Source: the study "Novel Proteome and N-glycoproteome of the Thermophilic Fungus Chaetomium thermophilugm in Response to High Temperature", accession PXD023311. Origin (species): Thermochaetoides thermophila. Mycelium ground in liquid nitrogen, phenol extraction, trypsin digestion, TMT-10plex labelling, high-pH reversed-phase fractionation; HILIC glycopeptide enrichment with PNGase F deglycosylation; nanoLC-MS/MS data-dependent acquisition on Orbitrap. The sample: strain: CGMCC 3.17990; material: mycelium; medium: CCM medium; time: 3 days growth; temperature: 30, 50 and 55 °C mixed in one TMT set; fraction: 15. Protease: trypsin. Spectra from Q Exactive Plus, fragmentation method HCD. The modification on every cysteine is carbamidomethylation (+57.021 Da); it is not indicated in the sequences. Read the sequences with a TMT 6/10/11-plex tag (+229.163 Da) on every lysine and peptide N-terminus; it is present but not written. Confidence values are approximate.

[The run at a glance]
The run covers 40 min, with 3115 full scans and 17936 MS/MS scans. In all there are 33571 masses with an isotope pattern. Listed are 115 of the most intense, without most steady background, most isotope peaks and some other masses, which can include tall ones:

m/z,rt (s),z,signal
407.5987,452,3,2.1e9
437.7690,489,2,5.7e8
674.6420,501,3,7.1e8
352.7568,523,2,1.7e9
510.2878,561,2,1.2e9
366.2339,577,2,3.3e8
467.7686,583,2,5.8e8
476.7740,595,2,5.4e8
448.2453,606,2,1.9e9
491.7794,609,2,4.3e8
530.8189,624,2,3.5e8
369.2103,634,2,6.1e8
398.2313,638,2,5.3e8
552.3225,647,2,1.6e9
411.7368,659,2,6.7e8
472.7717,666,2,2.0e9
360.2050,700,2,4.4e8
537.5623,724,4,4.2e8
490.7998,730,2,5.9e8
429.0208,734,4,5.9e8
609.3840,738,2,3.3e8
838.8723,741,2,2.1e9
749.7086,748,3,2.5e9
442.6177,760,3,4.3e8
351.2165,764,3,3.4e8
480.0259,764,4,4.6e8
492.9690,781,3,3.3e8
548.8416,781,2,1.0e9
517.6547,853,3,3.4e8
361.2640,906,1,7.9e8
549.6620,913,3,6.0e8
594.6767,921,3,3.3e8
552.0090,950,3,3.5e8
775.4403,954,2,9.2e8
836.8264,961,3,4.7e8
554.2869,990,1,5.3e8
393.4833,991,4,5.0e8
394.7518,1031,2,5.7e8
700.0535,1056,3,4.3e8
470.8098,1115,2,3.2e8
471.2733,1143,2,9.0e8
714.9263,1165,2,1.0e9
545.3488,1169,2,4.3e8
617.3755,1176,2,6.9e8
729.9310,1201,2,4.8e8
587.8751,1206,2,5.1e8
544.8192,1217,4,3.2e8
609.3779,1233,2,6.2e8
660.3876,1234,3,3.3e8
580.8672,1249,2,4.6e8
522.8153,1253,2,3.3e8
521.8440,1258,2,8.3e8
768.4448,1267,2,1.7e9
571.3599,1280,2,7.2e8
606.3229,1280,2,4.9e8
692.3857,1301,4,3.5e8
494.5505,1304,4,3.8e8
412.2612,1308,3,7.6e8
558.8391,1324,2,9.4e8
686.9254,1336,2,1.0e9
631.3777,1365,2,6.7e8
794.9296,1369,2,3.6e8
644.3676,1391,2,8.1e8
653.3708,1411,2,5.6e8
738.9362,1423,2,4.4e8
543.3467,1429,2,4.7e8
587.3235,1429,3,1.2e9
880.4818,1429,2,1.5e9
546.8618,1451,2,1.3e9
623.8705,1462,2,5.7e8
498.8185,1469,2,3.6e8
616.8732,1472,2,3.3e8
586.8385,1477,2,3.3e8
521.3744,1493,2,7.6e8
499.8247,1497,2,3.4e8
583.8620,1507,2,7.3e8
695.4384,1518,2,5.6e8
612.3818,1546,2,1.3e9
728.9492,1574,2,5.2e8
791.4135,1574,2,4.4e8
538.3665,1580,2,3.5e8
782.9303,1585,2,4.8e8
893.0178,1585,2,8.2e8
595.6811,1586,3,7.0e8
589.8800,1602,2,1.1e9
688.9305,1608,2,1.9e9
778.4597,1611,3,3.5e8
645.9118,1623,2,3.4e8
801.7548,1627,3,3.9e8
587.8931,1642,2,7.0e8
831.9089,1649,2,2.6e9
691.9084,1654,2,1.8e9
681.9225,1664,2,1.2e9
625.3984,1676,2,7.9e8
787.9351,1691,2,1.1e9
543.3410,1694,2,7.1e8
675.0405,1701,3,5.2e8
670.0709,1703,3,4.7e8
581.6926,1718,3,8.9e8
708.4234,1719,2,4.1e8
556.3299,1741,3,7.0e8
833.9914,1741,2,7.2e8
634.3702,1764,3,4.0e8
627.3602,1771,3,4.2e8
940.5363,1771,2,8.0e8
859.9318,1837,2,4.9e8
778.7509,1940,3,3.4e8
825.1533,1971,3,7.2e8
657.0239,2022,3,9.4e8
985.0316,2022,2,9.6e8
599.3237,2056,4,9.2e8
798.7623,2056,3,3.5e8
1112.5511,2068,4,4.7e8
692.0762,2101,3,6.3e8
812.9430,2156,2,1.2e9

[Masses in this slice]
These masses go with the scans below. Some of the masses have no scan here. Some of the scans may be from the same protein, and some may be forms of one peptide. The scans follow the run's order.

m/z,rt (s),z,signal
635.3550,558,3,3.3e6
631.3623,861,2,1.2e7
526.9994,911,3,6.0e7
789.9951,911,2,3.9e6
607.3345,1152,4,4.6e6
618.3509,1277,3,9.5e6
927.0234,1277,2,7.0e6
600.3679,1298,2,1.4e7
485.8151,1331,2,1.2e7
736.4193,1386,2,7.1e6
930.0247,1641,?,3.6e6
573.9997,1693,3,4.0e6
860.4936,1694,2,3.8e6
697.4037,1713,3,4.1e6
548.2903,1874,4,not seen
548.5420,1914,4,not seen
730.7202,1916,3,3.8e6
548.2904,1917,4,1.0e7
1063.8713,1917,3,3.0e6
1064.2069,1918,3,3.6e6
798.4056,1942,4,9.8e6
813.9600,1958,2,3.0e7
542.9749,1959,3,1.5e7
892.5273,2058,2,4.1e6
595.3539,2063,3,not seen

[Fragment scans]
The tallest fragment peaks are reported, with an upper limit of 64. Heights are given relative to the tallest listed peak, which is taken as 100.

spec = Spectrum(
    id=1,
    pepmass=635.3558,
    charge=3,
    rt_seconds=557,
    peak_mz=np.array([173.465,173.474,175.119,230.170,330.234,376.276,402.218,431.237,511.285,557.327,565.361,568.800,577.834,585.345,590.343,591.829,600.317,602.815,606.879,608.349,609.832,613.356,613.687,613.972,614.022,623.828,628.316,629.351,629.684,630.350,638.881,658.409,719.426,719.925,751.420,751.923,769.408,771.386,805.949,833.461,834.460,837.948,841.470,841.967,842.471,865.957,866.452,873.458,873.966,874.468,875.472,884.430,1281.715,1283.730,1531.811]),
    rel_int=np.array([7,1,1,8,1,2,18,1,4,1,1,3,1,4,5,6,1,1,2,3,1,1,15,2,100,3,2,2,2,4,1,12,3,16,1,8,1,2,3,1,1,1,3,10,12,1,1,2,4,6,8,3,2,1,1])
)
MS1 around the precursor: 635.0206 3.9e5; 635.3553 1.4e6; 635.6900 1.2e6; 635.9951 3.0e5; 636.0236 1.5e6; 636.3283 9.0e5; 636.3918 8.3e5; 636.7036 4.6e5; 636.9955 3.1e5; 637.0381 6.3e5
Labelled peaks:
376.276,y1 +K
658.409,y4 +PGQ
565.361,y6 2+ +NK
638.881,y7 2+ +M[Oxidation]
751.923,y9 2+ +PE
402.218,b2 +GD
628.316,b4 +PE
623.828,b7 2+ +M[Oxidation]NK
606.879,y7-CH4SO 2+
719.925,y9-CH4SO 2+
600.317,a4
614.022,p-CH4SO 3+
629.351,p-H2O 3+
629.684,p-NH3 3+
230.170,cleaved tag
Peptide call: GDPEM[Oxidation]NKPGQK
Reliability: 0.99
Not ruled out: nothing close
Source protein: PARP-type domain-containing protein (CTHT_0014560, G0S1R7, Chaetomium thermophilum)

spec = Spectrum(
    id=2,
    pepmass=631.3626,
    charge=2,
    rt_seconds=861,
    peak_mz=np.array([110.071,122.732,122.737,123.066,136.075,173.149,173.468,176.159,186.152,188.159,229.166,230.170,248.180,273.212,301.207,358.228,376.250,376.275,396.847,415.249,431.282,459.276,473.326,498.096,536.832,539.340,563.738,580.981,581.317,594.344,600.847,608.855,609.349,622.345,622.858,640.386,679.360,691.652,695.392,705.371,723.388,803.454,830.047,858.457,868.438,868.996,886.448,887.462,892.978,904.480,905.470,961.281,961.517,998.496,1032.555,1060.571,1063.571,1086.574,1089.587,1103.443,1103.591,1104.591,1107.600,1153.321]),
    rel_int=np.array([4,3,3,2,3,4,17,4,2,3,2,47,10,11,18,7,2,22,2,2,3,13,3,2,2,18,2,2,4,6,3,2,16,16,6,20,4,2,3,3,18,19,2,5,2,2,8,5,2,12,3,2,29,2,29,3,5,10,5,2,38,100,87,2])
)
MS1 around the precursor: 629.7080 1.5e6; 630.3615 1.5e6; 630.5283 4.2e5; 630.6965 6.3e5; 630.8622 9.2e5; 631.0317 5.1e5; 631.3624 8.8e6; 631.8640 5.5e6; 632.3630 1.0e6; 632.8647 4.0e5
Labelled peaks:
376.275,y1 +K
539.340,y2 +Y
640.386,y3 +T
803.454,y4 +Y
961.517,y6 +GT
301.207,b1 +A
358.228,b2 +G
459.276,b3 +T
622.345,b4 +Y
723.388,b5 +T
886.448,b6 +Y
887.462,y5-NH3
705.371,b5-H2O
868.438,b6-H2O
273.212,a1
431.282,a3
594.344,a4
695.392,a5
858.457,a6
622.858,p-NH3 2+
136.075,immonium Y
230.170,cleaved tag
Peptide call: AGTYTYK
Reliability: 0.99
Not ruled out: nothing close
Source protein: Nucleoporin POM152 (POM152, G0SB44, Chaetomium thermophilum)

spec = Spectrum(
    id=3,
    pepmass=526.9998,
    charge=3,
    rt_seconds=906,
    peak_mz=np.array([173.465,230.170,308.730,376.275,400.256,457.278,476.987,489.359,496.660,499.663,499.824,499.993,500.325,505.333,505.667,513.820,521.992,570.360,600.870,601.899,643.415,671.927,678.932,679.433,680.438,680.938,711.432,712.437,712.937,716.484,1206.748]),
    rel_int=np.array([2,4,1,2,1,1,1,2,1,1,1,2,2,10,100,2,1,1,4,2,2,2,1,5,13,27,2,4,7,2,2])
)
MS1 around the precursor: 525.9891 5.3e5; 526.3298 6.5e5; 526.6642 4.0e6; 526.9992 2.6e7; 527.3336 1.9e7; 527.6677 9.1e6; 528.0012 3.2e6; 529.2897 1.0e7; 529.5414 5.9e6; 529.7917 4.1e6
Labelled peaks:
376.275,y1 +K
489.359,y2 +L
716.484,y4 +NL
601.899,y6 2+ +KE
505.667,p-CH4SO 3+
230.170,cleaved tag
Peptide call: M[Oxidation]KENLLK
Reliability: 0.90
Not ruled out: nothing close
Source protein: Serine-type endopeptidase-like protein (CTHT_0008160, G0RZZ4, Chaetomium thermophilum)

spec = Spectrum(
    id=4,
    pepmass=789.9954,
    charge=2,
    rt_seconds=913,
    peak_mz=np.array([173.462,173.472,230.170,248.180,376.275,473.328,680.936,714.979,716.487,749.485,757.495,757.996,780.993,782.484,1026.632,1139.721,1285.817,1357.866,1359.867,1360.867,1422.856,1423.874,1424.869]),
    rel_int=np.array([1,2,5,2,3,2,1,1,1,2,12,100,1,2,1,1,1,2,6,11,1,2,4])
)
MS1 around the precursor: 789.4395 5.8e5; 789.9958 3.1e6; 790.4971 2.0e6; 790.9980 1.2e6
Labelled peaks:
376.275,y1 +K
716.487,y4 +NLL
1026.632,b5-CH4SO
1139.721,b6-CH4SO
757.996,p-CH4SO 2+
780.993,p-H2O 2+
230.170,cleaved tag
Peptide call: M[Oxidation]KENLLK
Reliability: 0.90
Not ruled out: nothing close
Source protein: Serine-type endopeptidase-like protein (CTHT_0008160, G0RZZ4, Chaetomium thermophilum)

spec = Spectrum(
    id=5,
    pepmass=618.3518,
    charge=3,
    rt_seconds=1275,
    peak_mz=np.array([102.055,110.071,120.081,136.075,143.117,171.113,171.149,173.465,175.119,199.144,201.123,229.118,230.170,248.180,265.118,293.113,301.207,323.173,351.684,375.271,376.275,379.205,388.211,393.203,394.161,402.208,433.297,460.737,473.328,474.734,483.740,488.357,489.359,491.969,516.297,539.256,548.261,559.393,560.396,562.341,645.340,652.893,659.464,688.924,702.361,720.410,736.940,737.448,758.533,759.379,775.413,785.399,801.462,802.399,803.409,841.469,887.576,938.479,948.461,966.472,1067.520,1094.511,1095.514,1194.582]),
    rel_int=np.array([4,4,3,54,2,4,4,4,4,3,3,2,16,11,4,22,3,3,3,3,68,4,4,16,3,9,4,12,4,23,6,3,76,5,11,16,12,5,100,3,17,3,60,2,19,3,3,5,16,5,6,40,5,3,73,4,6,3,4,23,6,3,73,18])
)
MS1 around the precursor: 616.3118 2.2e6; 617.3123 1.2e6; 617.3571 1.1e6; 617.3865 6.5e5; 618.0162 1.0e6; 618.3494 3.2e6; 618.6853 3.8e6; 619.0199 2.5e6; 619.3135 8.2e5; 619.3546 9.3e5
Labelled peaks:
376.275,y1 +K
489.359,y2 +I
560.396,y3 +A
659.464,y4 +V
758.533,y5 +V
887.576,y6 +E
301.207,b1 +A
516.297,b3 +SQ
645.340,b4 +E
702.361,b5 +G
803.409,b6 +T
966.472,b7 +Y
1095.514,b8 +E
1194.582,b9 +V
785.399,b6-H2O
948.461,b7-H2O
775.413,a6
938.479,a7
1067.520,a8
143.117,internal VA-CO
171.113,internal VA
171.149,internal VV-CO
199.144,internal VV
201.123,internal EV-CO
229.118,internal EV
265.118,internal TY
293.113,internal YE
394.161,internal TYE
102.055,immonium E
136.075,immonium Y
230.170,cleaved tag
Peptide call: ASQEGTYEVVAIK
Reliability: 0.99
Not ruled out: nothing close
Source protein: Nucleoporin POM152 (POM152, G0SB44, Chaetomium thermophilum)

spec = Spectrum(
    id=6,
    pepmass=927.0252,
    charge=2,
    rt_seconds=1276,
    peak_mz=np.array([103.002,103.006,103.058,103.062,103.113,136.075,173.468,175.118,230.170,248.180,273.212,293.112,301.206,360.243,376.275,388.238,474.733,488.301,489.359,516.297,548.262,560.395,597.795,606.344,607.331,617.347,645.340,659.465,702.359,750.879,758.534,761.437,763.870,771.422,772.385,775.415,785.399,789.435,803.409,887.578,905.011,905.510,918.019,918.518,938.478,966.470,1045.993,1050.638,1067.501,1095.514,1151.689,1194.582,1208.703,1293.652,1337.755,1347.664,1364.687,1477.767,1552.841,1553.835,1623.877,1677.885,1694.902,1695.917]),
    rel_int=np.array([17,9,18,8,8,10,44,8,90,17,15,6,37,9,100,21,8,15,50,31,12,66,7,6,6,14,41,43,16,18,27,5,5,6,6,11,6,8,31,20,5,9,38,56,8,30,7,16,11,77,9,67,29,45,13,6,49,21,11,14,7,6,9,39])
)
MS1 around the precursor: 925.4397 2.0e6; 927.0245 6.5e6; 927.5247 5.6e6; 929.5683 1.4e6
Same neutral mass as scan 5, in a different charge state and at about the same time. Recurring here: scan 5's b8, b9, y1, y2, y3, y4, y5 and y6.
Labelled peaks:
376.275,y1 +K
489.359,y2 +I
560.395,y3 +A
659.465,y4 +V
758.534,y5 +V
887.578,y6 +E
1050.638,y7 +Y
1151.689,y8 +T
1208.703,y9 +G
1337.755,y10 +E
1552.841,y12 +SQ
301.206,b1 +A
388.238,b2 +S
516.297,b3 +Q
645.340,b4 +E
702.359,b5 +G
803.409,b6 +T
966.470,b7 +Y
1095.514,b8 +E
1194.582,b9 +V
1293.652,b10 +V
1364.687,b11 +A
1477.767,b12 +I
785.399,b6-H2O
1347.664,b11-NH3
273.212,a1
360.243,a2
488.301,a3
617.347,a4
775.415,a6
938.478,a7
918.019,p-H2O 2+
918.518,p-NH3 2+
293.112,internal YE
136.075,immonium Y
230.170,cleaved tag
1553.835,y12 iso1
Peptide call: ASQEGTYEVVAIK
Reliability: 0.99
Not ruled out: nothing close
Source protein: Nucleoporin POM152 (POM152, G0SB44, Chaetomium thermophilum)

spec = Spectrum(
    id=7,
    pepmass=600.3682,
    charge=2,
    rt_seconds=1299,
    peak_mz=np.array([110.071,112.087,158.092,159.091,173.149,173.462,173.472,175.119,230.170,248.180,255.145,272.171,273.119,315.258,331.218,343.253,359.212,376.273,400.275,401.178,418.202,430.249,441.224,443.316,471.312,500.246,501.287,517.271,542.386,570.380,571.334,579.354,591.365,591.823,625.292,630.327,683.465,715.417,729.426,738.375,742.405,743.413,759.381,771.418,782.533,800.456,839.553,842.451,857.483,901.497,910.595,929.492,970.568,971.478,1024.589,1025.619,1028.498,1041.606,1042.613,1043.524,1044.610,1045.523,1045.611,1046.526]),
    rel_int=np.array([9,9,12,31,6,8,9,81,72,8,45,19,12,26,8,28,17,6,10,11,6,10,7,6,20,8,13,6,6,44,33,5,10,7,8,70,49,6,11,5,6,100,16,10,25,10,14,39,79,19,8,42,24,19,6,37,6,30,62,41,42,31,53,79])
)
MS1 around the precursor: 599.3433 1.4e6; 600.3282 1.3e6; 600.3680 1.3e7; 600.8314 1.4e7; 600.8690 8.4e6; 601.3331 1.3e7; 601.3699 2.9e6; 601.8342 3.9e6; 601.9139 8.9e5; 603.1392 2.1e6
Labelled peaks:
175.119,y1 +R
418.202,y4 +GAD
517.271,y5 +V
729.426,y7 +VI
800.456,y8 +A
857.483,y9 +G
343.253,b1 +I
400.275,b2 +G
471.312,b3 +A
570.380,b4 +V
683.465,b5 +I
782.533,b6 +V
839.553,b7 +G
910.595,b8 +A
1025.619,b9 +D
158.092,y1-NH3
273.119,y2-NH3
401.178,y4-NH3
500.246,y5-NH3
315.258,a1
443.316,a3
542.386,a4
591.365,p-H2O 2+
112.087,immonium R-NH3
230.170,cleaved tag
Peptide call: IGAVIVGADR
Reliability: 0.99
Not ruled out: nothing close
Source protein: Methylthioribose-1-phosphate isomerase (MRI1, G0RXR7, Chaetomium thermophilum)
Likely co-fragmented peptide: EAAELWPR, 2+, precursor 600.83. Ions: y2 272.171, b2 430.249, b3 501.287, y4 571.334, b4 630.327, b5 743.413, y6 771.418, y7 842.451, b6 929.492

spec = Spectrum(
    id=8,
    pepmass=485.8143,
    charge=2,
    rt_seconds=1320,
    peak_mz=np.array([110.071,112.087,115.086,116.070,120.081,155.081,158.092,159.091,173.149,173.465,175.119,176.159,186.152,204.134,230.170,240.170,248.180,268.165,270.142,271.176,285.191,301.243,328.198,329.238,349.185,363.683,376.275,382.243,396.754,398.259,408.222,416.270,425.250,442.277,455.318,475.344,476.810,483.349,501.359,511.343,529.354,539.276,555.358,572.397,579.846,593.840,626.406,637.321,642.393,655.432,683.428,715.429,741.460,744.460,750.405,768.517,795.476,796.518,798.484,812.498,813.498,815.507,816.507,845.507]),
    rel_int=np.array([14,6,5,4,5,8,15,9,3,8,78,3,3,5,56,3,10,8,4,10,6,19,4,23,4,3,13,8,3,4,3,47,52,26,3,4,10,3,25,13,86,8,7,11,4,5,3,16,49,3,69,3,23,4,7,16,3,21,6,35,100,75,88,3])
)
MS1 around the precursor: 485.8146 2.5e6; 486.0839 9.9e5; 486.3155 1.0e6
Labelled peaks:
175.119,y1 +R
442.277,y4 +PGL
555.358,y5 +I
642.393,y6 +S
329.238,b1 +V
416.270,b2 +S
529.354,b3 +I
626.406,b4 +P
683.428,b5 +G
796.518,b6 +L
158.092,y1-NH3
271.176,y2-NH3
328.198,y3-NH3
425.250,y4-NH3
398.259,b2-H2O
511.343,b3-H2O
301.243,a1
501.359,a3
655.432,a5
768.517,a6
476.810,p-H2O 2+
155.081,internal PG
268.165,internal IPG
112.087,immonium R-NH3
230.170,cleaved tag
Peptide call: VSIPGLR
Reliability: 0.99
Not ruled out: nothing close
Source protein: Nucleoporin POM152 (POM152, G0SB44, Chaetomium thermophilum)

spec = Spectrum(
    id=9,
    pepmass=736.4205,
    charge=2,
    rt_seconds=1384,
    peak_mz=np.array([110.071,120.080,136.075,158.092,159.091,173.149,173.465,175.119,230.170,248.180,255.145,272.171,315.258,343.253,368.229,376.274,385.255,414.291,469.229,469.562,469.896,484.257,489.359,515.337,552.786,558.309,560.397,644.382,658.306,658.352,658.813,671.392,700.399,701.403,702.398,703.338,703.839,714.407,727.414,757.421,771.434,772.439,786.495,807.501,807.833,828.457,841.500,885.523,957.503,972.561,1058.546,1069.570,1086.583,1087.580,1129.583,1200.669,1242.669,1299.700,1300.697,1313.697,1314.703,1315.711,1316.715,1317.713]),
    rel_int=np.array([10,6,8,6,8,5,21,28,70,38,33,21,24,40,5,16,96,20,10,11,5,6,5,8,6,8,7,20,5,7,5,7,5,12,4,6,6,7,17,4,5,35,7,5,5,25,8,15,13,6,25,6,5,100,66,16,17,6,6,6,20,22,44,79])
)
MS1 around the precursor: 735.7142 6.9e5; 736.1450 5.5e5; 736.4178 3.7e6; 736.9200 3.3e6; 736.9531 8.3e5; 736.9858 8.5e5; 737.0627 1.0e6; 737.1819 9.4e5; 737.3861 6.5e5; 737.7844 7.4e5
Labelled peaks:
175.119,y1 +R
272.171,y2 +P
385.255,y3 +L
700.399,y6 +LSD
771.434,y7 +A
828.457,y8 +G
957.503,y9 +E
1058.546,y10 +T
1129.583,y11 +A
343.253,b1 +I
414.291,b2 +A
515.337,b3 +T
644.382,b4 +E
701.403,b5 +G
772.439,b6 +A
885.523,b7 +L
972.561,b8 +S
1087.580,b9 +D
1200.669,b10 +L
158.092,y1-NH3
255.145,y2-NH3
368.229,y3-NH3
1069.570,b9-H2O
315.258,a1
727.414,p-H2O 2+
230.170,cleaved tag
Peptide call: IATEGALSDLPR
Reliability: 0.99
Not ruled out: nothing close
Source protein: Serine-type endopeptidase-like protein (CTHT_0008160, G0RZZ4, Chaetomium thermophilum)

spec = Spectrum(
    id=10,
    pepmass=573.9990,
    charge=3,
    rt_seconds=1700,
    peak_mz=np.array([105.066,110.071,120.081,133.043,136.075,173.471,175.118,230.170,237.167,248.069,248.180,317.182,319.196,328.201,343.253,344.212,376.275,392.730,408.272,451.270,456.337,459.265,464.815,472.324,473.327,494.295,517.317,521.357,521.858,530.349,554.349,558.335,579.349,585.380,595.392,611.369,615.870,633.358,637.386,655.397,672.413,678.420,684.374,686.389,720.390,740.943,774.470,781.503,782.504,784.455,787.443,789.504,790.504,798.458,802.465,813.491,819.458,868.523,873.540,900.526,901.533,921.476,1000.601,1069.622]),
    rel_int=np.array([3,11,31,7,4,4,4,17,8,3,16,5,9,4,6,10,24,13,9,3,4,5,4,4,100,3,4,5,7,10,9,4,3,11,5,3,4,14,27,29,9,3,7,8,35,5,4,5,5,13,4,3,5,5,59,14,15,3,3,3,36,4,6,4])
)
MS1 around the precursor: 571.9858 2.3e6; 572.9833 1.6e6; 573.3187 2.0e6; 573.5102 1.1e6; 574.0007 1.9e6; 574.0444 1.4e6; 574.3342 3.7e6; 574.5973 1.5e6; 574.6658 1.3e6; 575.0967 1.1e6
Labelled peaks:
376.275,y1 +K
473.327,y2 +P
237.167,y2 2+
633.358,y3 +C
317.182,y3 2+
720.390,y4 +S
819.458,y5 +V
344.212,b1 +N
554.349,b3 +PL
655.397,b4 +T
802.465,b5 +F
901.533,b6 +V
1000.601,b7 +V
637.386,b4-H2O
784.455,b5-H2O
1069.622,b8-H2O
774.470,a5
873.540,a6
248.069,internal SC
120.081,immonium F
133.043,immonium C(cam)
230.170,cleaved tag
Peptide call: NPLTFVVSCPK
Reliability: 0.99
Not ruled out: nothing close
Source protein: Nucleoporin POM152 (POM152, G0SB44, Chaetomium thermophilum)

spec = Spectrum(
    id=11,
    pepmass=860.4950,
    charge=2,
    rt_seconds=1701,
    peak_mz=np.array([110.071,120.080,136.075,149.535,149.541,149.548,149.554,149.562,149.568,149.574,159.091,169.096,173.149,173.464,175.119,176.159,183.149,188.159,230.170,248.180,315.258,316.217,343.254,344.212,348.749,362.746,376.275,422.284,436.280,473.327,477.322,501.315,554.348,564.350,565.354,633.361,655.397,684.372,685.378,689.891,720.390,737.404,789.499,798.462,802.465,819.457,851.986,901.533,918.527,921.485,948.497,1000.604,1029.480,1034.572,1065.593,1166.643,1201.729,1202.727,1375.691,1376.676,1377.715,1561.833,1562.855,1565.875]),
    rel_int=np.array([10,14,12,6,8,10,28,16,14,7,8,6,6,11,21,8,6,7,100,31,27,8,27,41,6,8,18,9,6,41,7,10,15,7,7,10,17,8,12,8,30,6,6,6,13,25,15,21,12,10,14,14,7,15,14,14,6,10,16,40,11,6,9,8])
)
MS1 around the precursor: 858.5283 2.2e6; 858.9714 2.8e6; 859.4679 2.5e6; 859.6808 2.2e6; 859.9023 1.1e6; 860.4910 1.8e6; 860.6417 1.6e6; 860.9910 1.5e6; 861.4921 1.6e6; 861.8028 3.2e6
Same neutral mass as scan 10, at another charge and at about the same time. The peaks in common include that scan's b5, b6, b7, y1, y2, y3, y4 and y5.
Labelled peaks:
376.275,y1 +K
473.327,y2 +P
633.361,y3 +C
720.390,y4 +S
819.457,y5 +V
918.527,y6 +V
1065.593,y7 +F
1166.643,y8 +T
344.212,b1 +N
554.348,b3 +PL
655.397,b4 +T
802.465,b5 +F
901.533,b6 +V
1000.604,b7 +V
316.217,a1
851.986,p-NH3 2+
120.080,immonium F
230.170,cleaved tag
Peptide call: NPLTFVVSCPK
Reliability: 0.99
Not ruled out: nothing close
Source protein: Nucleoporin POM152 (POM152, G0SB44, Chaetomium thermophilum)

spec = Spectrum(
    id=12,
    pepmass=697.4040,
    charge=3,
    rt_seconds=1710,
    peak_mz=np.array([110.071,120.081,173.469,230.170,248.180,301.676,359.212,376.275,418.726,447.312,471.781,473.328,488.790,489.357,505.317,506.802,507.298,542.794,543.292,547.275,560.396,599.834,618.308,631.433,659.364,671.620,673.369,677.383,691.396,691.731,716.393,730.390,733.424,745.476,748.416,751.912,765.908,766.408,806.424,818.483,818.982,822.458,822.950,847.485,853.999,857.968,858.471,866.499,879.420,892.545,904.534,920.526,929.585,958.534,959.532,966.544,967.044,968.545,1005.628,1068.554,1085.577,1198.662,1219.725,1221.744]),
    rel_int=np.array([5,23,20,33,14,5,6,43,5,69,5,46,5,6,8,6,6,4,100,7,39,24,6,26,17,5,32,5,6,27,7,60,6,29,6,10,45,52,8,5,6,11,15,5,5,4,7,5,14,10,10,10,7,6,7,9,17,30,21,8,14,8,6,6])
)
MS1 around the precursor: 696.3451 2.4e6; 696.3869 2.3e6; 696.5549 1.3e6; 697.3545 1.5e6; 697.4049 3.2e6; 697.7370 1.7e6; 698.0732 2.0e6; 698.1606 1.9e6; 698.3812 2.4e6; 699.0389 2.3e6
Labelled peaks:
376.275,y1 +K
447.312,y2 +A
560.396,y3 +I
631.433,y4 +A
745.476,y5 +N
892.545,y6 +F
1005.628,y7 +L
1219.725,y9 +VD
866.499,y14 2+
359.212,b1 +E
301.676,b3 2+ +SR
1085.577,b8
543.292,b8 2+
1198.662,b9 +L
599.834,b9 2+
673.369,b10 2+ +F
730.390,b11 2+ +N
765.908,b12 2+ +A
822.458,b13 2+ +I
857.968,b14 2+ +A
1068.554,b8-NH3
691.396,p-H2O 3+
691.731,p-NH3 3+
120.081,immonium F
230.170,cleaved tag
766.408,b12 2+ iso1
858.471,b14 2+ iso1
Peptide call: ESRPTAVDLFNAIAK
Reliability: 0.99
Not ruled out: nothing close
Source protein: Methylthioribose-1-phosphate isomerase (MRI1, G0RXR7, Chaetomium thermophilum)

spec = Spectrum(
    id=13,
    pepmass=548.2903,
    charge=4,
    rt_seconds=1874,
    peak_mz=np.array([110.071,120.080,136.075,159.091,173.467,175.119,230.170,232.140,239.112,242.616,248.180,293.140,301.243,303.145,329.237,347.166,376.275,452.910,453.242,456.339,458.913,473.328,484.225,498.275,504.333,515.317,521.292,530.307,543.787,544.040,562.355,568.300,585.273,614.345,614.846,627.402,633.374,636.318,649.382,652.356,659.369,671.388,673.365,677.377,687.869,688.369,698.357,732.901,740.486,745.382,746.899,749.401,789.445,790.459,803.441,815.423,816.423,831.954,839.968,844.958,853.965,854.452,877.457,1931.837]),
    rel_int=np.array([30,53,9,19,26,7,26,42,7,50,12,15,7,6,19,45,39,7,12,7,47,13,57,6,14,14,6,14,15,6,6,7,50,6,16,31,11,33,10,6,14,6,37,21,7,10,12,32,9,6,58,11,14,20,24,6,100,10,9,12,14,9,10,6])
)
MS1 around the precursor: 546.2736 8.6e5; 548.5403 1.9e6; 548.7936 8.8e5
Labelled peaks:
175.119,y1 +R
232.140,y2 +G
347.166,y3 +N[Deamidated]
484.225,y4 +H
242.616,y4 2+
585.273,y5 +T
293.140,y5 2+
698.357,y6 +L
687.869,y11 2+
458.913,y11 3+
745.382,y12 2+ +D
329.237,b1 +V
515.317,b2 +W
816.423,b4 +WD
568.300,b6 2+ +YR
673.365,b8 2+ +PL
746.899,b9 2+ +F
803.441,b10 2+ +L
853.965,b11 2+ +T
844.958,b11-H2O 2+
301.243,a1
543.787,p-H2O 4+
239.112,internal TH
530.307,internal YRPL
110.071,immonium H
120.080,immonium F
136.075,immonium Y
159.091,immonium W
230.170,cleaved tag
544.040,p-H2O 4+ iso1
688.369,y11 2+ iso1
Peptide call: VWWDYRPLFLTHN[Deamidated]GR
Reliability: 0.99
Not ruled out: nothing close
Source protein: Lactose permease-like protein (CTHT_0055680, G0SC27, Chaetomium thermophilum)

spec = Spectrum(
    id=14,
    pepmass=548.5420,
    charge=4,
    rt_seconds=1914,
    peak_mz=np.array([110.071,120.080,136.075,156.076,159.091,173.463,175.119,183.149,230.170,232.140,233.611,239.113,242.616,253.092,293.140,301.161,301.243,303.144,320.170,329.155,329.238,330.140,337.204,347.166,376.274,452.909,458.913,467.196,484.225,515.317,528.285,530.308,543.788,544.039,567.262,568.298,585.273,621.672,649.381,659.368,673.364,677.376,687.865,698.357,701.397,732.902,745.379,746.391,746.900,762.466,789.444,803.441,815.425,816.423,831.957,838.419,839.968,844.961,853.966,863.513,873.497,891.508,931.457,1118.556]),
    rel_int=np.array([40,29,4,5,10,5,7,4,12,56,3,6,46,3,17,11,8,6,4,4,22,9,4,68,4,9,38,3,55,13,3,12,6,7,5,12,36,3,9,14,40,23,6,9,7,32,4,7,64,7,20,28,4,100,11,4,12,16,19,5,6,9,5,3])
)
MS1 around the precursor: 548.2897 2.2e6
Labelled peaks:
175.119,y1 +R
232.140,y2 +G
347.166,y3 +N[Deamidated]
484.225,y4 +H
242.616,y4 2+
585.273,y5 +T
293.140,y5 2+
698.357,y6 +L
320.170,y8 3+ +LF
528.285,y9 2+ +P
687.865,y11 2+ +YR
458.913,y11 3+
745.379,y12 2+ +D
838.419,y13 2+ +W
931.457,y14 2+ +W
329.238,b1 +V
515.317,b2 +W
701.397,b3 +W
816.423,b4 +D
568.298,b6 2+ +YR
673.364,b8 2+ +PL
746.900,b9 2+ +F
803.441,b10 2+ +L
853.966,b11 2+ +T
329.155,y3-H2O
330.140,y3-NH3
467.196,y4-NH3
567.262,y5-H2O
1118.556,b6-NH3
844.961,b11-H2O 2+
301.243,a1
543.788,p-H2O 4+
544.039,p-NH3 4+
239.113,internal TH
253.092,internal HN[Deamidated]
530.308,internal YRPL
110.071,immonium H
120.080,immonium F
136.075,immonium Y
159.091,immonium W
230.170,cleaved tag
Peptide call: VWWDYRPLFLTHN[Deamidated]GR isolated at M+1
Reliability: 0.90
Not ruled out: nothing close
Source protein: Lactose permease-like protein (CTHT_0055680, G0SC27, Chaetomium thermophilum)

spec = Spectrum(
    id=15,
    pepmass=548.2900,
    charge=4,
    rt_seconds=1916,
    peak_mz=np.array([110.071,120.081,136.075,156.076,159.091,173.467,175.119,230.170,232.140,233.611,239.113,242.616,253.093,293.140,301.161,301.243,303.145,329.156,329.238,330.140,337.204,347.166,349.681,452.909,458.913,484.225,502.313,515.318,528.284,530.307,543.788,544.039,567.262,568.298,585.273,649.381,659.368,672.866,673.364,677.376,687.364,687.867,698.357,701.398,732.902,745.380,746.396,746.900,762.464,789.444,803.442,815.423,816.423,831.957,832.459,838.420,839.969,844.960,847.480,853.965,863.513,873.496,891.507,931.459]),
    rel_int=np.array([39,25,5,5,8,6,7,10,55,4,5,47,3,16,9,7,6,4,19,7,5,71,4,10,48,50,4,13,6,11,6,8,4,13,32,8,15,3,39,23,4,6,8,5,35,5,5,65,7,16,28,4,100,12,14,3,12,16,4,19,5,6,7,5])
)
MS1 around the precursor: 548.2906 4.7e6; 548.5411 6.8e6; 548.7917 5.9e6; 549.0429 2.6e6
Same precursor as scan 13. The peaks in common include scan 13's y4, y4 2+, y5, y5 2+, y6, y11 2+, y11 3+ and y12 2+.
Labelled peaks:
175.119,y1 +R
232.140,y2 +G
347.166,y3 +N[Deamidated]
484.225,y4 +H
242.616,y4 2+
585.273,y5 +T
293.140,y5 2+
698.357,y6 +L
349.681,y6 2+
528.284,y9 2+ +PLF
687.867,y11 2+ +YR
458.913,y11 3+
745.380,y12 2+ +D
838.420,y13 2+ +W
931.459,y14 2+ +W
329.238,b1 +V
515.318,b2 +W
701.398,b3 +W
816.423,b4 +D
568.298,b6 2+ +YR
673.364,b8 2+ +PL
746.900,b9 2+ +F
803.442,b10 2+ +L
853.965,b11 2+ +T
329.156,y3-H2O
330.140,y3-NH3
567.262,y5-H2O
844.960,b11-H2O 2+
301.243,a1
543.788,p-H2O 4+
544.039,p-NH3 4+
239.113,internal TH
253.093,internal HN[Deamidated]
530.307,internal YRPL
110.071,immonium H
120.081,immonium F
136.075,immonium Y
159.091,immonium W
230.170,cleaved tag
Peptide call: VWWDYRPLFLTHN[Deamidated]GR
Reliability: 0.99
Not ruled out: nothing close
Source protein: Lactose permease-like protein (CTHT_0055680, G0SC27, Chaetomium thermophilum)

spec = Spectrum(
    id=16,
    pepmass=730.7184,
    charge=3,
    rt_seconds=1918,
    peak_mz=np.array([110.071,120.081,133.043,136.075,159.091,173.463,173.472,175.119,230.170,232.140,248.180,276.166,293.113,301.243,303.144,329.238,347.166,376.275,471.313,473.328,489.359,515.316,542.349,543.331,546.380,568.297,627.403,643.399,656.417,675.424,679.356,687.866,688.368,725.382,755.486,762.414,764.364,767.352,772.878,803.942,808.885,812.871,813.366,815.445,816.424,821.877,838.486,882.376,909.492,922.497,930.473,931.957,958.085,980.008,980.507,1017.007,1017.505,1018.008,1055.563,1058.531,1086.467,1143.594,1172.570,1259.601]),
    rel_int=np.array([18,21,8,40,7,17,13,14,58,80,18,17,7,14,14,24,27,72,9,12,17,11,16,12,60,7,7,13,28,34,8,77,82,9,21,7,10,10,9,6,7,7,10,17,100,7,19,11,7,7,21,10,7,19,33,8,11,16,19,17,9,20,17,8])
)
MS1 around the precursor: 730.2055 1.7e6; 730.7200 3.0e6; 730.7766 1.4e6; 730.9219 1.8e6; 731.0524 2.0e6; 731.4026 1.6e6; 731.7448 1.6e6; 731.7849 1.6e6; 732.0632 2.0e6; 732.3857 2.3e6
The same neutral mass as scan 13, in a different charge state. Shared peaks include scan 13's b1, b2, b4, b6 2+, y1, y2, y3 and y11 2+.
Labelled peaks:
175.119,y1 +R
232.140,y2 +G
347.166,y3 +N[Deamidated]
1055.563,y9
687.866,y11 2+ +YR
329.238,b1 +V
515.316,b2 +W
816.424,b4 +WD
568.297,b6 2+ +YR
922.497,b12 2+
980.008,b13 2+ +N[Deamidated]
679.356,y11-NH3 2+
301.243,a1
110.071,immonium H
120.081,immonium F
136.075,immonium Y
159.091,immonium W
230.170,cleaved tag
688.368,y11 2+ iso1
980.507,b13 2+ iso1
Peptide call: VWWDYRPLFLTHN[Deamidated]GR
Reliability: 0.99
Not ruled out: nothing close
Source protein: Lactose permease-like protein (CTHT_0055680, G0SC27, Chaetomium thermophilum)

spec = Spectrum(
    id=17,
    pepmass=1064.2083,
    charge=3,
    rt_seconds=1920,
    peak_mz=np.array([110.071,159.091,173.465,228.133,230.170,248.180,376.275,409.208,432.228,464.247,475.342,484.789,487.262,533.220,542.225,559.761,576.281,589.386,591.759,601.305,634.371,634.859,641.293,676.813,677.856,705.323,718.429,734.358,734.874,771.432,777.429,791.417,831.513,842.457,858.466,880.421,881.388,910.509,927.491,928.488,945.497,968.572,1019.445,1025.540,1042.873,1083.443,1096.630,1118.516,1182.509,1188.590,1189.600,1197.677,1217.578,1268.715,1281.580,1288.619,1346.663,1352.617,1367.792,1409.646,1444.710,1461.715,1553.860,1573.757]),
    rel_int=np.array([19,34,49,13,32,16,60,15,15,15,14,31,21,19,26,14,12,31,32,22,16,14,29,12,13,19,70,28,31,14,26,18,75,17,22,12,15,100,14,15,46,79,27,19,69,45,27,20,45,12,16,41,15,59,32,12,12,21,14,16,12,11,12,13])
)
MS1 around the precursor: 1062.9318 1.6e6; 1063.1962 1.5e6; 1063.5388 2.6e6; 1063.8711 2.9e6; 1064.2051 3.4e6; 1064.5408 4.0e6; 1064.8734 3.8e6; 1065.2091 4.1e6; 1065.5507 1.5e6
Labelled peaks:
376.275,y1 +K
475.342,y2 +V
589.386,y3 +N
718.429,y4 +E
831.513,y5 +L
968.572,y6 +H
484.789,y6 2+
1096.630,y7 +Q
1197.677,y8 +T
1268.715,y9 +A
634.859,y9 2+
1367.792,y10 +V
1553.860,y11 +W
777.429,y11 2+
432.228,b2 +SN[Deamidated]
576.281,b4 +GS
881.388,b7 +GTM[Oxidation]
1083.443,b9 +SD
1182.509,b10 +V
1281.580,b11 +V
1352.617,b12 +A
1409.646,b13 +G
1019.445,b9-CH4SO
1118.516,b10-CH4SO
1217.578,b11-CH4SO
1288.619,b12-CH4SO
1444.710,b14-CH4SO
1573.757,b15-CH4SO
1042.873,p-CH4SO 3+
228.133,internal VAG
110.071,immonium H
159.091,immonium W
230.170,cleaved tag
Peptide call: SN[Deamidated]GSGTM[Oxidation]SDVVAGVEWVATQHLENVK
Reliability: 0.98
Not ruled out: nothing close
Source protein: Serine-type endopeptidase-like protein (CTHT_0008160, G0RZZ4, Chaetomium thermophilum)

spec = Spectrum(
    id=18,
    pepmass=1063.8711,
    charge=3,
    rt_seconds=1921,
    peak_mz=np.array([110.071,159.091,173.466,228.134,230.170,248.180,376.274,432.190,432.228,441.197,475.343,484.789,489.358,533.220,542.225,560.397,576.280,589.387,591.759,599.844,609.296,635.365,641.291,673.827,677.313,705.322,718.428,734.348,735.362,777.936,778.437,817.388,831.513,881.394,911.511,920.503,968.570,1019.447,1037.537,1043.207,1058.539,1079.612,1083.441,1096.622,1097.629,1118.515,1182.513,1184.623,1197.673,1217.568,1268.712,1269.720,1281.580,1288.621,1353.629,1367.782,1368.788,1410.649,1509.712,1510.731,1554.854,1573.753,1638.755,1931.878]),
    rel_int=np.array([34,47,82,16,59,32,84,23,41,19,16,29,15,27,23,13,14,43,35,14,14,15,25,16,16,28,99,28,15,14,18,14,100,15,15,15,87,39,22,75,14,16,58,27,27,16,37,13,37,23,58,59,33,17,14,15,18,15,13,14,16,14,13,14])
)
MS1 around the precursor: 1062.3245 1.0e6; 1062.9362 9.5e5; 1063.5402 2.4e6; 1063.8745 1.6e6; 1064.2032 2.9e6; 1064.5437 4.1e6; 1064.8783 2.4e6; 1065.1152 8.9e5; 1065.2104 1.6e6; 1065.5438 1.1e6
Against scan 17, the neutral mass is about 1.01 Da lighter. Recurring here: scan 17's y4, y5, y6, y6 2+, y7, y8, y9 and y10.
Labelled peaks:
376.274,y1 +K
475.343,y2 +V
589.387,y3 +N
718.428,y4 +E
831.513,y5 +L
968.570,y6 +H
484.789,y6 2+
1096.622,y7 +Q
1197.673,y8 +T
1268.712,y9 +A
1367.782,y10 +V
1079.612,y7-NH3
228.134,internal VAG
110.071,immonium H
159.091,immonium W
230.170,cleaved tag
1097.629,y7 iso1
1269.720,y9 iso1
1368.788,y10 iso1
Peptide call: SNGSGTM[Oxidation]SDVVAGVEWVATQHLENVK
Reliability: 0.90
Not ruled out: nothing close
Source protein: Serine-type endopeptidase-like protein (CTHT_0008160, G0RZZ4, Chaetomium thermophilum)

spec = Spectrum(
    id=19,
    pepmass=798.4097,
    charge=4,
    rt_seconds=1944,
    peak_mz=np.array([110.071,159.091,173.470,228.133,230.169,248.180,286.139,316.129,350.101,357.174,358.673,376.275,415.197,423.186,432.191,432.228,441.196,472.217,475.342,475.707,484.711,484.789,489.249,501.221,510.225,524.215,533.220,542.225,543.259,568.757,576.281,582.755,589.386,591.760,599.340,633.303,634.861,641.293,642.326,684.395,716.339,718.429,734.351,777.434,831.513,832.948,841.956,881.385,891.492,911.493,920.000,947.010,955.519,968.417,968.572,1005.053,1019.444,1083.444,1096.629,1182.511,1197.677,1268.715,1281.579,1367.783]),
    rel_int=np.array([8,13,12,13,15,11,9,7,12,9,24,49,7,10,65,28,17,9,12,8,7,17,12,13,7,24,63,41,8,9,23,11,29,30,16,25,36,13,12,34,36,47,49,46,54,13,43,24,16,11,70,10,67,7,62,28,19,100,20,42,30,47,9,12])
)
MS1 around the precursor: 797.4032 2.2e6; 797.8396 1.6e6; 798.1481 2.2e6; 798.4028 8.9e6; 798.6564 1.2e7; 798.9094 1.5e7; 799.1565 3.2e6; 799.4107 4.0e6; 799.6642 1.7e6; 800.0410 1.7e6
The same neutral mass as scan 17, in a different charge state and at about the same time. The peaks in common include scan 17's y6, y6 2+, y7, y8, y9, y9 2+, y10 and y11 2+.
Labelled peaks:
376.275,y1 +K
475.342,y2 +V
589.386,y3 +N
718.429,y4 +E
831.513,y5 +L
968.572,y6 +H
484.789,y6 2+
1096.629,y7 +Q
1197.677,y8 +T
599.340,y8 2+
1268.715,y9 +A
634.861,y9 2+
1367.783,y10 +V
684.395,y10 2+
777.434,y11 2+ +W
841.956,y12 2+ +E
891.492,y13 2+ +V
920.000,y14 2+ +G
955.519,y15 2+ +A
1005.053,y16 2+ +V
432.228,b2 +SN[Deamidated]
489.249,b3 +G
576.281,b4 +S
633.303,b5 +G
734.351,b6 +T
881.385,b7 +M[Oxidation]
968.417,b8 +S
1083.444,b9 +D
1182.511,b10 +V
1281.579,b11 +V
832.948,y12-H2O 2+
911.493,y14-NH3 2+
947.010,y15-NH3 2+
415.197,b2-NH3
716.339,b6-H2O
1019.444,b9-CH4SO
228.133,internal VAG
286.139,internal GVE
316.129,internal EW
350.101,internal M[Oxidation]SD
357.174,internal LEN
472.217,internal GVEW
110.071,immonium H
159.091,immonium W
230.169,cleaved tag
Peptide call: SN[Deamidated]GSGTM[Oxidation]SDVVAGVEWVATQHLENVK
Reliability: 0.95
Not ruled out: nothing close
Source protein: Serine-type endopeptidase-like protein (CTHT_0008160, G0RZZ4, Chaetomium thermophilum)

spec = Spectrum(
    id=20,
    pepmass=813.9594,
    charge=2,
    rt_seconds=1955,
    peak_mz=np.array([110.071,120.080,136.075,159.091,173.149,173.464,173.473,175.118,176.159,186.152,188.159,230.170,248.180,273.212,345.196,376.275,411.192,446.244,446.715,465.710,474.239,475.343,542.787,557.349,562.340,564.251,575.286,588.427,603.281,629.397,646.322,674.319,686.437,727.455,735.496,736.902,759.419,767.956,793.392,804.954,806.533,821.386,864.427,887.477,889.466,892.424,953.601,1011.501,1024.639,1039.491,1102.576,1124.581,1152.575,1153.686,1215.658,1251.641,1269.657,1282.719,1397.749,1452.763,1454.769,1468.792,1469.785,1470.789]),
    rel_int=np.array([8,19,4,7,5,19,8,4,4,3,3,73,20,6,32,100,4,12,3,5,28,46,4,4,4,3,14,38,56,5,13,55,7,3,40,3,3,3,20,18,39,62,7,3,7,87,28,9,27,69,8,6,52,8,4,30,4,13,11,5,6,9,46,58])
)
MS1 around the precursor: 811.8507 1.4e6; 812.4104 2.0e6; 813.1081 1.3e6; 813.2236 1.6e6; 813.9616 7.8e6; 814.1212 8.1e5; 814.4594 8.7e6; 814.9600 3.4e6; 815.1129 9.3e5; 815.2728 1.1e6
Labelled peaks:
376.275,y1 +K
475.343,y2 +V
588.427,y3 +L
735.496,y4 +F
806.533,y5 +A
953.601,y6 +F
1024.639,y7 +A
1153.686,y8 +E
1282.719,y9 +E
345.196,b1 +D
474.239,b2 +E
603.281,b3 +E
674.319,b4 +A
821.386,b5 +F
892.424,b6 +A
1039.491,b7 +F
1152.575,b8 +L
1251.641,b9 +V
446.244,a2
575.286,a3
646.322,a4
793.392,a5
864.427,a6
1011.501,a7
1124.581,a8
804.954,p-H2O 2+
120.080,immonium F
230.170,cleaved tag
Peptide call: DEEAFAFLVK
Reliability: 0.99
Not ruled out: nothing close
Source protein: Lactose permease-like protein (CTHT_0055680, G0SC27, Chaetomium thermophilum)

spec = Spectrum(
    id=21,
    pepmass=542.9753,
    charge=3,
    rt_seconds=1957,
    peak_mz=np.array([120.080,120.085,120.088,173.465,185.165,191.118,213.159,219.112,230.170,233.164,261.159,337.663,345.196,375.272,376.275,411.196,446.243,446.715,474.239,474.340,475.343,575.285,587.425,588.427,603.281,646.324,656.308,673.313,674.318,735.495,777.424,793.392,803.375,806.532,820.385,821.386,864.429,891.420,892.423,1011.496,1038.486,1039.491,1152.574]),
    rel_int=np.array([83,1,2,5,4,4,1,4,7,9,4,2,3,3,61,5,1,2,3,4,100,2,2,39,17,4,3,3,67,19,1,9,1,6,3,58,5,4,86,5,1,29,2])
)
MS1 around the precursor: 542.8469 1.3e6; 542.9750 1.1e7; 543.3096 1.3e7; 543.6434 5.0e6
The same neutral mass as scan 20, at another charge and at about the same time. Recurring here: scan 20's b6, b7, b8, y1, y2, y3, y4 and y5.
Labelled peaks:
376.275,y1 +K
475.343,y2 +V
588.427,y3 +L
735.495,y4 +F
806.532,y5 +A
345.196,b1 +D
474.239,b2 +E
603.281,b3 +E
674.318,b4 +A
821.386,b5 +F
892.423,b6 +A
1039.491,b7 +F
1152.574,b8 +L
656.308,b4-H2O
803.375,b5-H2O
446.243,a2
575.285,a3
646.324,a4
793.392,a5
864.429,a6
1011.496,a7
185.165,internal LV-CO
191.118,internal AF-CO
213.159,internal LV
219.112,internal AF
233.164,internal FL-CO
261.159,internal FL
120.080,immonium F
230.170,cleaved tag
Peptide call: DEEAFAFLVK
Reliability: 0.99
Not ruled out: nothing close
Source protein: Lactose permease-like protein (CTHT_0055680, G0SC27, Chaetomium thermophilum)

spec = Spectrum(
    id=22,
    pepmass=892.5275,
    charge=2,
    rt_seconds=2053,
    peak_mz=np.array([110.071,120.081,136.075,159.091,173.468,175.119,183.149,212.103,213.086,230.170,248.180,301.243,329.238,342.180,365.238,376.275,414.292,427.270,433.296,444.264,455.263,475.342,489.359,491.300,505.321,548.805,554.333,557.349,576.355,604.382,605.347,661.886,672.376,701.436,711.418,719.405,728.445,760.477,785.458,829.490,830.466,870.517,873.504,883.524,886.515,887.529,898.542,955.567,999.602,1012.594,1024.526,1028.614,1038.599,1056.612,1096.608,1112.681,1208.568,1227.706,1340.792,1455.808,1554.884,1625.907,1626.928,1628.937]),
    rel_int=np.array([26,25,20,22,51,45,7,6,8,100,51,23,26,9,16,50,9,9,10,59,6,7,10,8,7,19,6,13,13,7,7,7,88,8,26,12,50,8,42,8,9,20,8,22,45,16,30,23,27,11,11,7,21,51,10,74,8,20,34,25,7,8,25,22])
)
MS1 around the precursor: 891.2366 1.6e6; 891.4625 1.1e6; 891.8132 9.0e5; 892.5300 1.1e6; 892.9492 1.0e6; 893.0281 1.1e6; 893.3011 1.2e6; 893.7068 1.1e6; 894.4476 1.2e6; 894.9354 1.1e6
Labelled peaks:
175.119,y1 +R
728.445,y6
829.490,y7 +T
886.515,y8 +G
999.602,y9 +I
1112.681,y10 +L
1227.706,y11 +D
1340.792,y12 +L
1455.808,y13 +D
329.238,b1 +V
444.264,b2 +D
557.349,b3 +L
672.376,b4 +D
785.458,b5 +L
898.542,b6 +I
955.567,b7 +G
1056.612,b8 +T
711.418,y6-NH3
491.300,y9-H2O 2+
605.347,y11-H2O 2+
719.405,y13-H2O 2+
1038.599,b8-H2O
301.243,a1
1028.614,a8
883.524,p-H2O 2+
342.180,internal PPF
455.263,internal PPFI
554.333,internal PPFIV
120.081,immonium F
230.170,cleaved tag
Peptide call: VDLDLIGTPPFIVR
Reliability: 0.99
Not ruled out: nothing close
Source protein: Nucleoporin POM152 (POM152, G0SB44, Chaetomium thermophilum)

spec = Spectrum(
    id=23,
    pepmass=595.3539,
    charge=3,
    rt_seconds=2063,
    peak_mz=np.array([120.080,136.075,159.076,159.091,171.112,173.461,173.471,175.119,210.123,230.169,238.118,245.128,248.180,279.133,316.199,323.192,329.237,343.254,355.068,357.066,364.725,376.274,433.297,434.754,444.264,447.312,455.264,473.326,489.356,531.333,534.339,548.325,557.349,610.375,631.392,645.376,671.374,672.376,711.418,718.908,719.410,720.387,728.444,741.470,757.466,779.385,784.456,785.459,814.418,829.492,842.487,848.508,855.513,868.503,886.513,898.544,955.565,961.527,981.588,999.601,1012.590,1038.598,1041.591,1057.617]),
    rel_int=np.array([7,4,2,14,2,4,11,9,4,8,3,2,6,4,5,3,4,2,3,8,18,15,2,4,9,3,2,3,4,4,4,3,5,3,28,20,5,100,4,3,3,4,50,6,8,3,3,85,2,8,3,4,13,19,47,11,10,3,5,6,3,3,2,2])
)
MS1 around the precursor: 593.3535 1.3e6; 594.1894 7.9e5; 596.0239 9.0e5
The same neutral mass as scan 22, at another charge and at about the same time. The peaks in common include that scan's b5, b6, b7, y1, y6, y7, y8 and y9.
Labelled peaks:
175.119,y1 +R
534.339,y4 +FIV
631.392,y5 +P
316.199,y5 2+
728.444,y6 +P
364.725,y6 2+
829.492,y7 +T
886.513,y8 +G
999.601,y9 +I
329.237,b1 +V
444.264,b2 +D
557.349,b3 +L
672.376,b4 +D
785.459,b5 +L
898.544,b6 +I
955.565,b7 +G
711.418,y6-NH3
868.503,y8-H2O
434.754,y8-H2O 2+
981.588,y9-H2O
548.325,y10-NH3 2+
719.410,y13-H2O 2+
1038.598,b8-H2O
757.466,a5
159.076,internal GT
171.112,internal IG
245.128,internal PF
455.264,internal PPFI
120.080,immonium F
230.169,cleaved tag
Peptide call: VDLDLIGTPPFIVR
Reliability: 0.99
Not ruled out: nothing close
Source protein: Nucleoporin POM152 (POM152, G0SB44, Chaetomium thermophilum)

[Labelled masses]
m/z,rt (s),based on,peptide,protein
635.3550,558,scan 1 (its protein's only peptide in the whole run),GDPEM[Oxidation]NKPGQK,PARP-type domain-containing protein (G0S1R7) (rests on one peptide)
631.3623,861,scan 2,AGTYTYK,POM152
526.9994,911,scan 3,M[Oxidation]KENLLK,Serine-type endopeptidase-like protein (G0RZZ4)
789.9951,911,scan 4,M[Oxidation]KENLLK,Serine-type endopeptidase-like protein (G0RZZ4)
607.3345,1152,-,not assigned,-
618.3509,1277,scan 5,ASQEGTYEVVAIK,POM152
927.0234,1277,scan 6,ASQEGTYEVVAIK,POM152
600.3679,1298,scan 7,IGAVIVGADR,MRI1
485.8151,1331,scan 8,VSIPGLR,POM152
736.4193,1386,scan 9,IATEGALSDLPR,Serine-type endopeptidase-like protein (G0RZZ4)
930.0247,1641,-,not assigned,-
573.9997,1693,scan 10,NPLTFVVSCPK,POM152
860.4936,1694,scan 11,NPLTFVVSCPK,POM152
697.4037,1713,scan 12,ESRPTAVDLFNAIAK,MRI1
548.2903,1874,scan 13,VWWDYRPLFLTHN[Deamidated]GR,Lactose permease-like protein (G0SC27)
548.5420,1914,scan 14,VWWDYRPLFLTHN[Deamidated]GR isolated at M+1,Lactose permease-like protein (G0SC27)
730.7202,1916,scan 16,VWWDYRPLFLTHN[Deamidated]GR,Lactose permease-like protein (G0SC27)
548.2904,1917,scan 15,VWWDYRPLFLTHN[Deamidated]GR,Lactose permease-like protein (G0SC27)
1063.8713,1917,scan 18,SNGSGTM[Oxidation]SDVVAGVEWVATQHLENVK,Serine-type endopeptidase-like protein (G0RZZ4)
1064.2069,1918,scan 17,SN[Deamidated]GSGTM[Oxidation]SDVVAGVEWVATQHLENVK,Serine-type endopeptidase-like protein (G0RZZ4)
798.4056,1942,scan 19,SN[Deamidated]GSGTM[Oxidation]SDVVAGVEWVATQHLENVK,Serine-type endopeptidase-like protein (G0RZZ4)
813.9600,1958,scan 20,DEEAFAFLVK,Lactose permease-like protein (G0SC27)
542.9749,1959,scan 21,DEEAFAFLVK,Lactose permease-like protein (G0SC27)
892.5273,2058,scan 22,VDLDLIGTPPFIVR,POM152
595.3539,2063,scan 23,VDLDLIGTPPFIVR,POM152

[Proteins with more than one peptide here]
- Scans 2, 5, 6, 8, 10, 11, 22 and 23: 5 peptides of Nucleoporin POM152 (POM152, G0SB44, Chaetomium thermophilum). These scans cover residues 303-313, 584-597, 611-617, 938-944 and 1230-1242 of its 1270 residues.
- Scans 3, 4, 9, 17, 18 and 19: 3 peptides of Serine-type endopeptidase-like protein (CTHT_0008160, G0RZZ4, Chaetomium thermophilum). These scans cover residues 252-277 and 423-441 of its 532 residues.
- Scans 7 and 12: 2 peptides of Methylthioribose-1-phosphate isomerase (MRI1, G0RXR7, Chaetomium thermophilum). These scans cover residues 90-104 and 243-252 of its 382 residues.
- Scans 13, 14, 15, 16, 20 and 21: 2 peptides of Lactose permease-like protein (CTHT_0055680, G0SC27, Chaetomium thermophilum). These scans cover residues 260-269 and 300-314 of its 550 residues.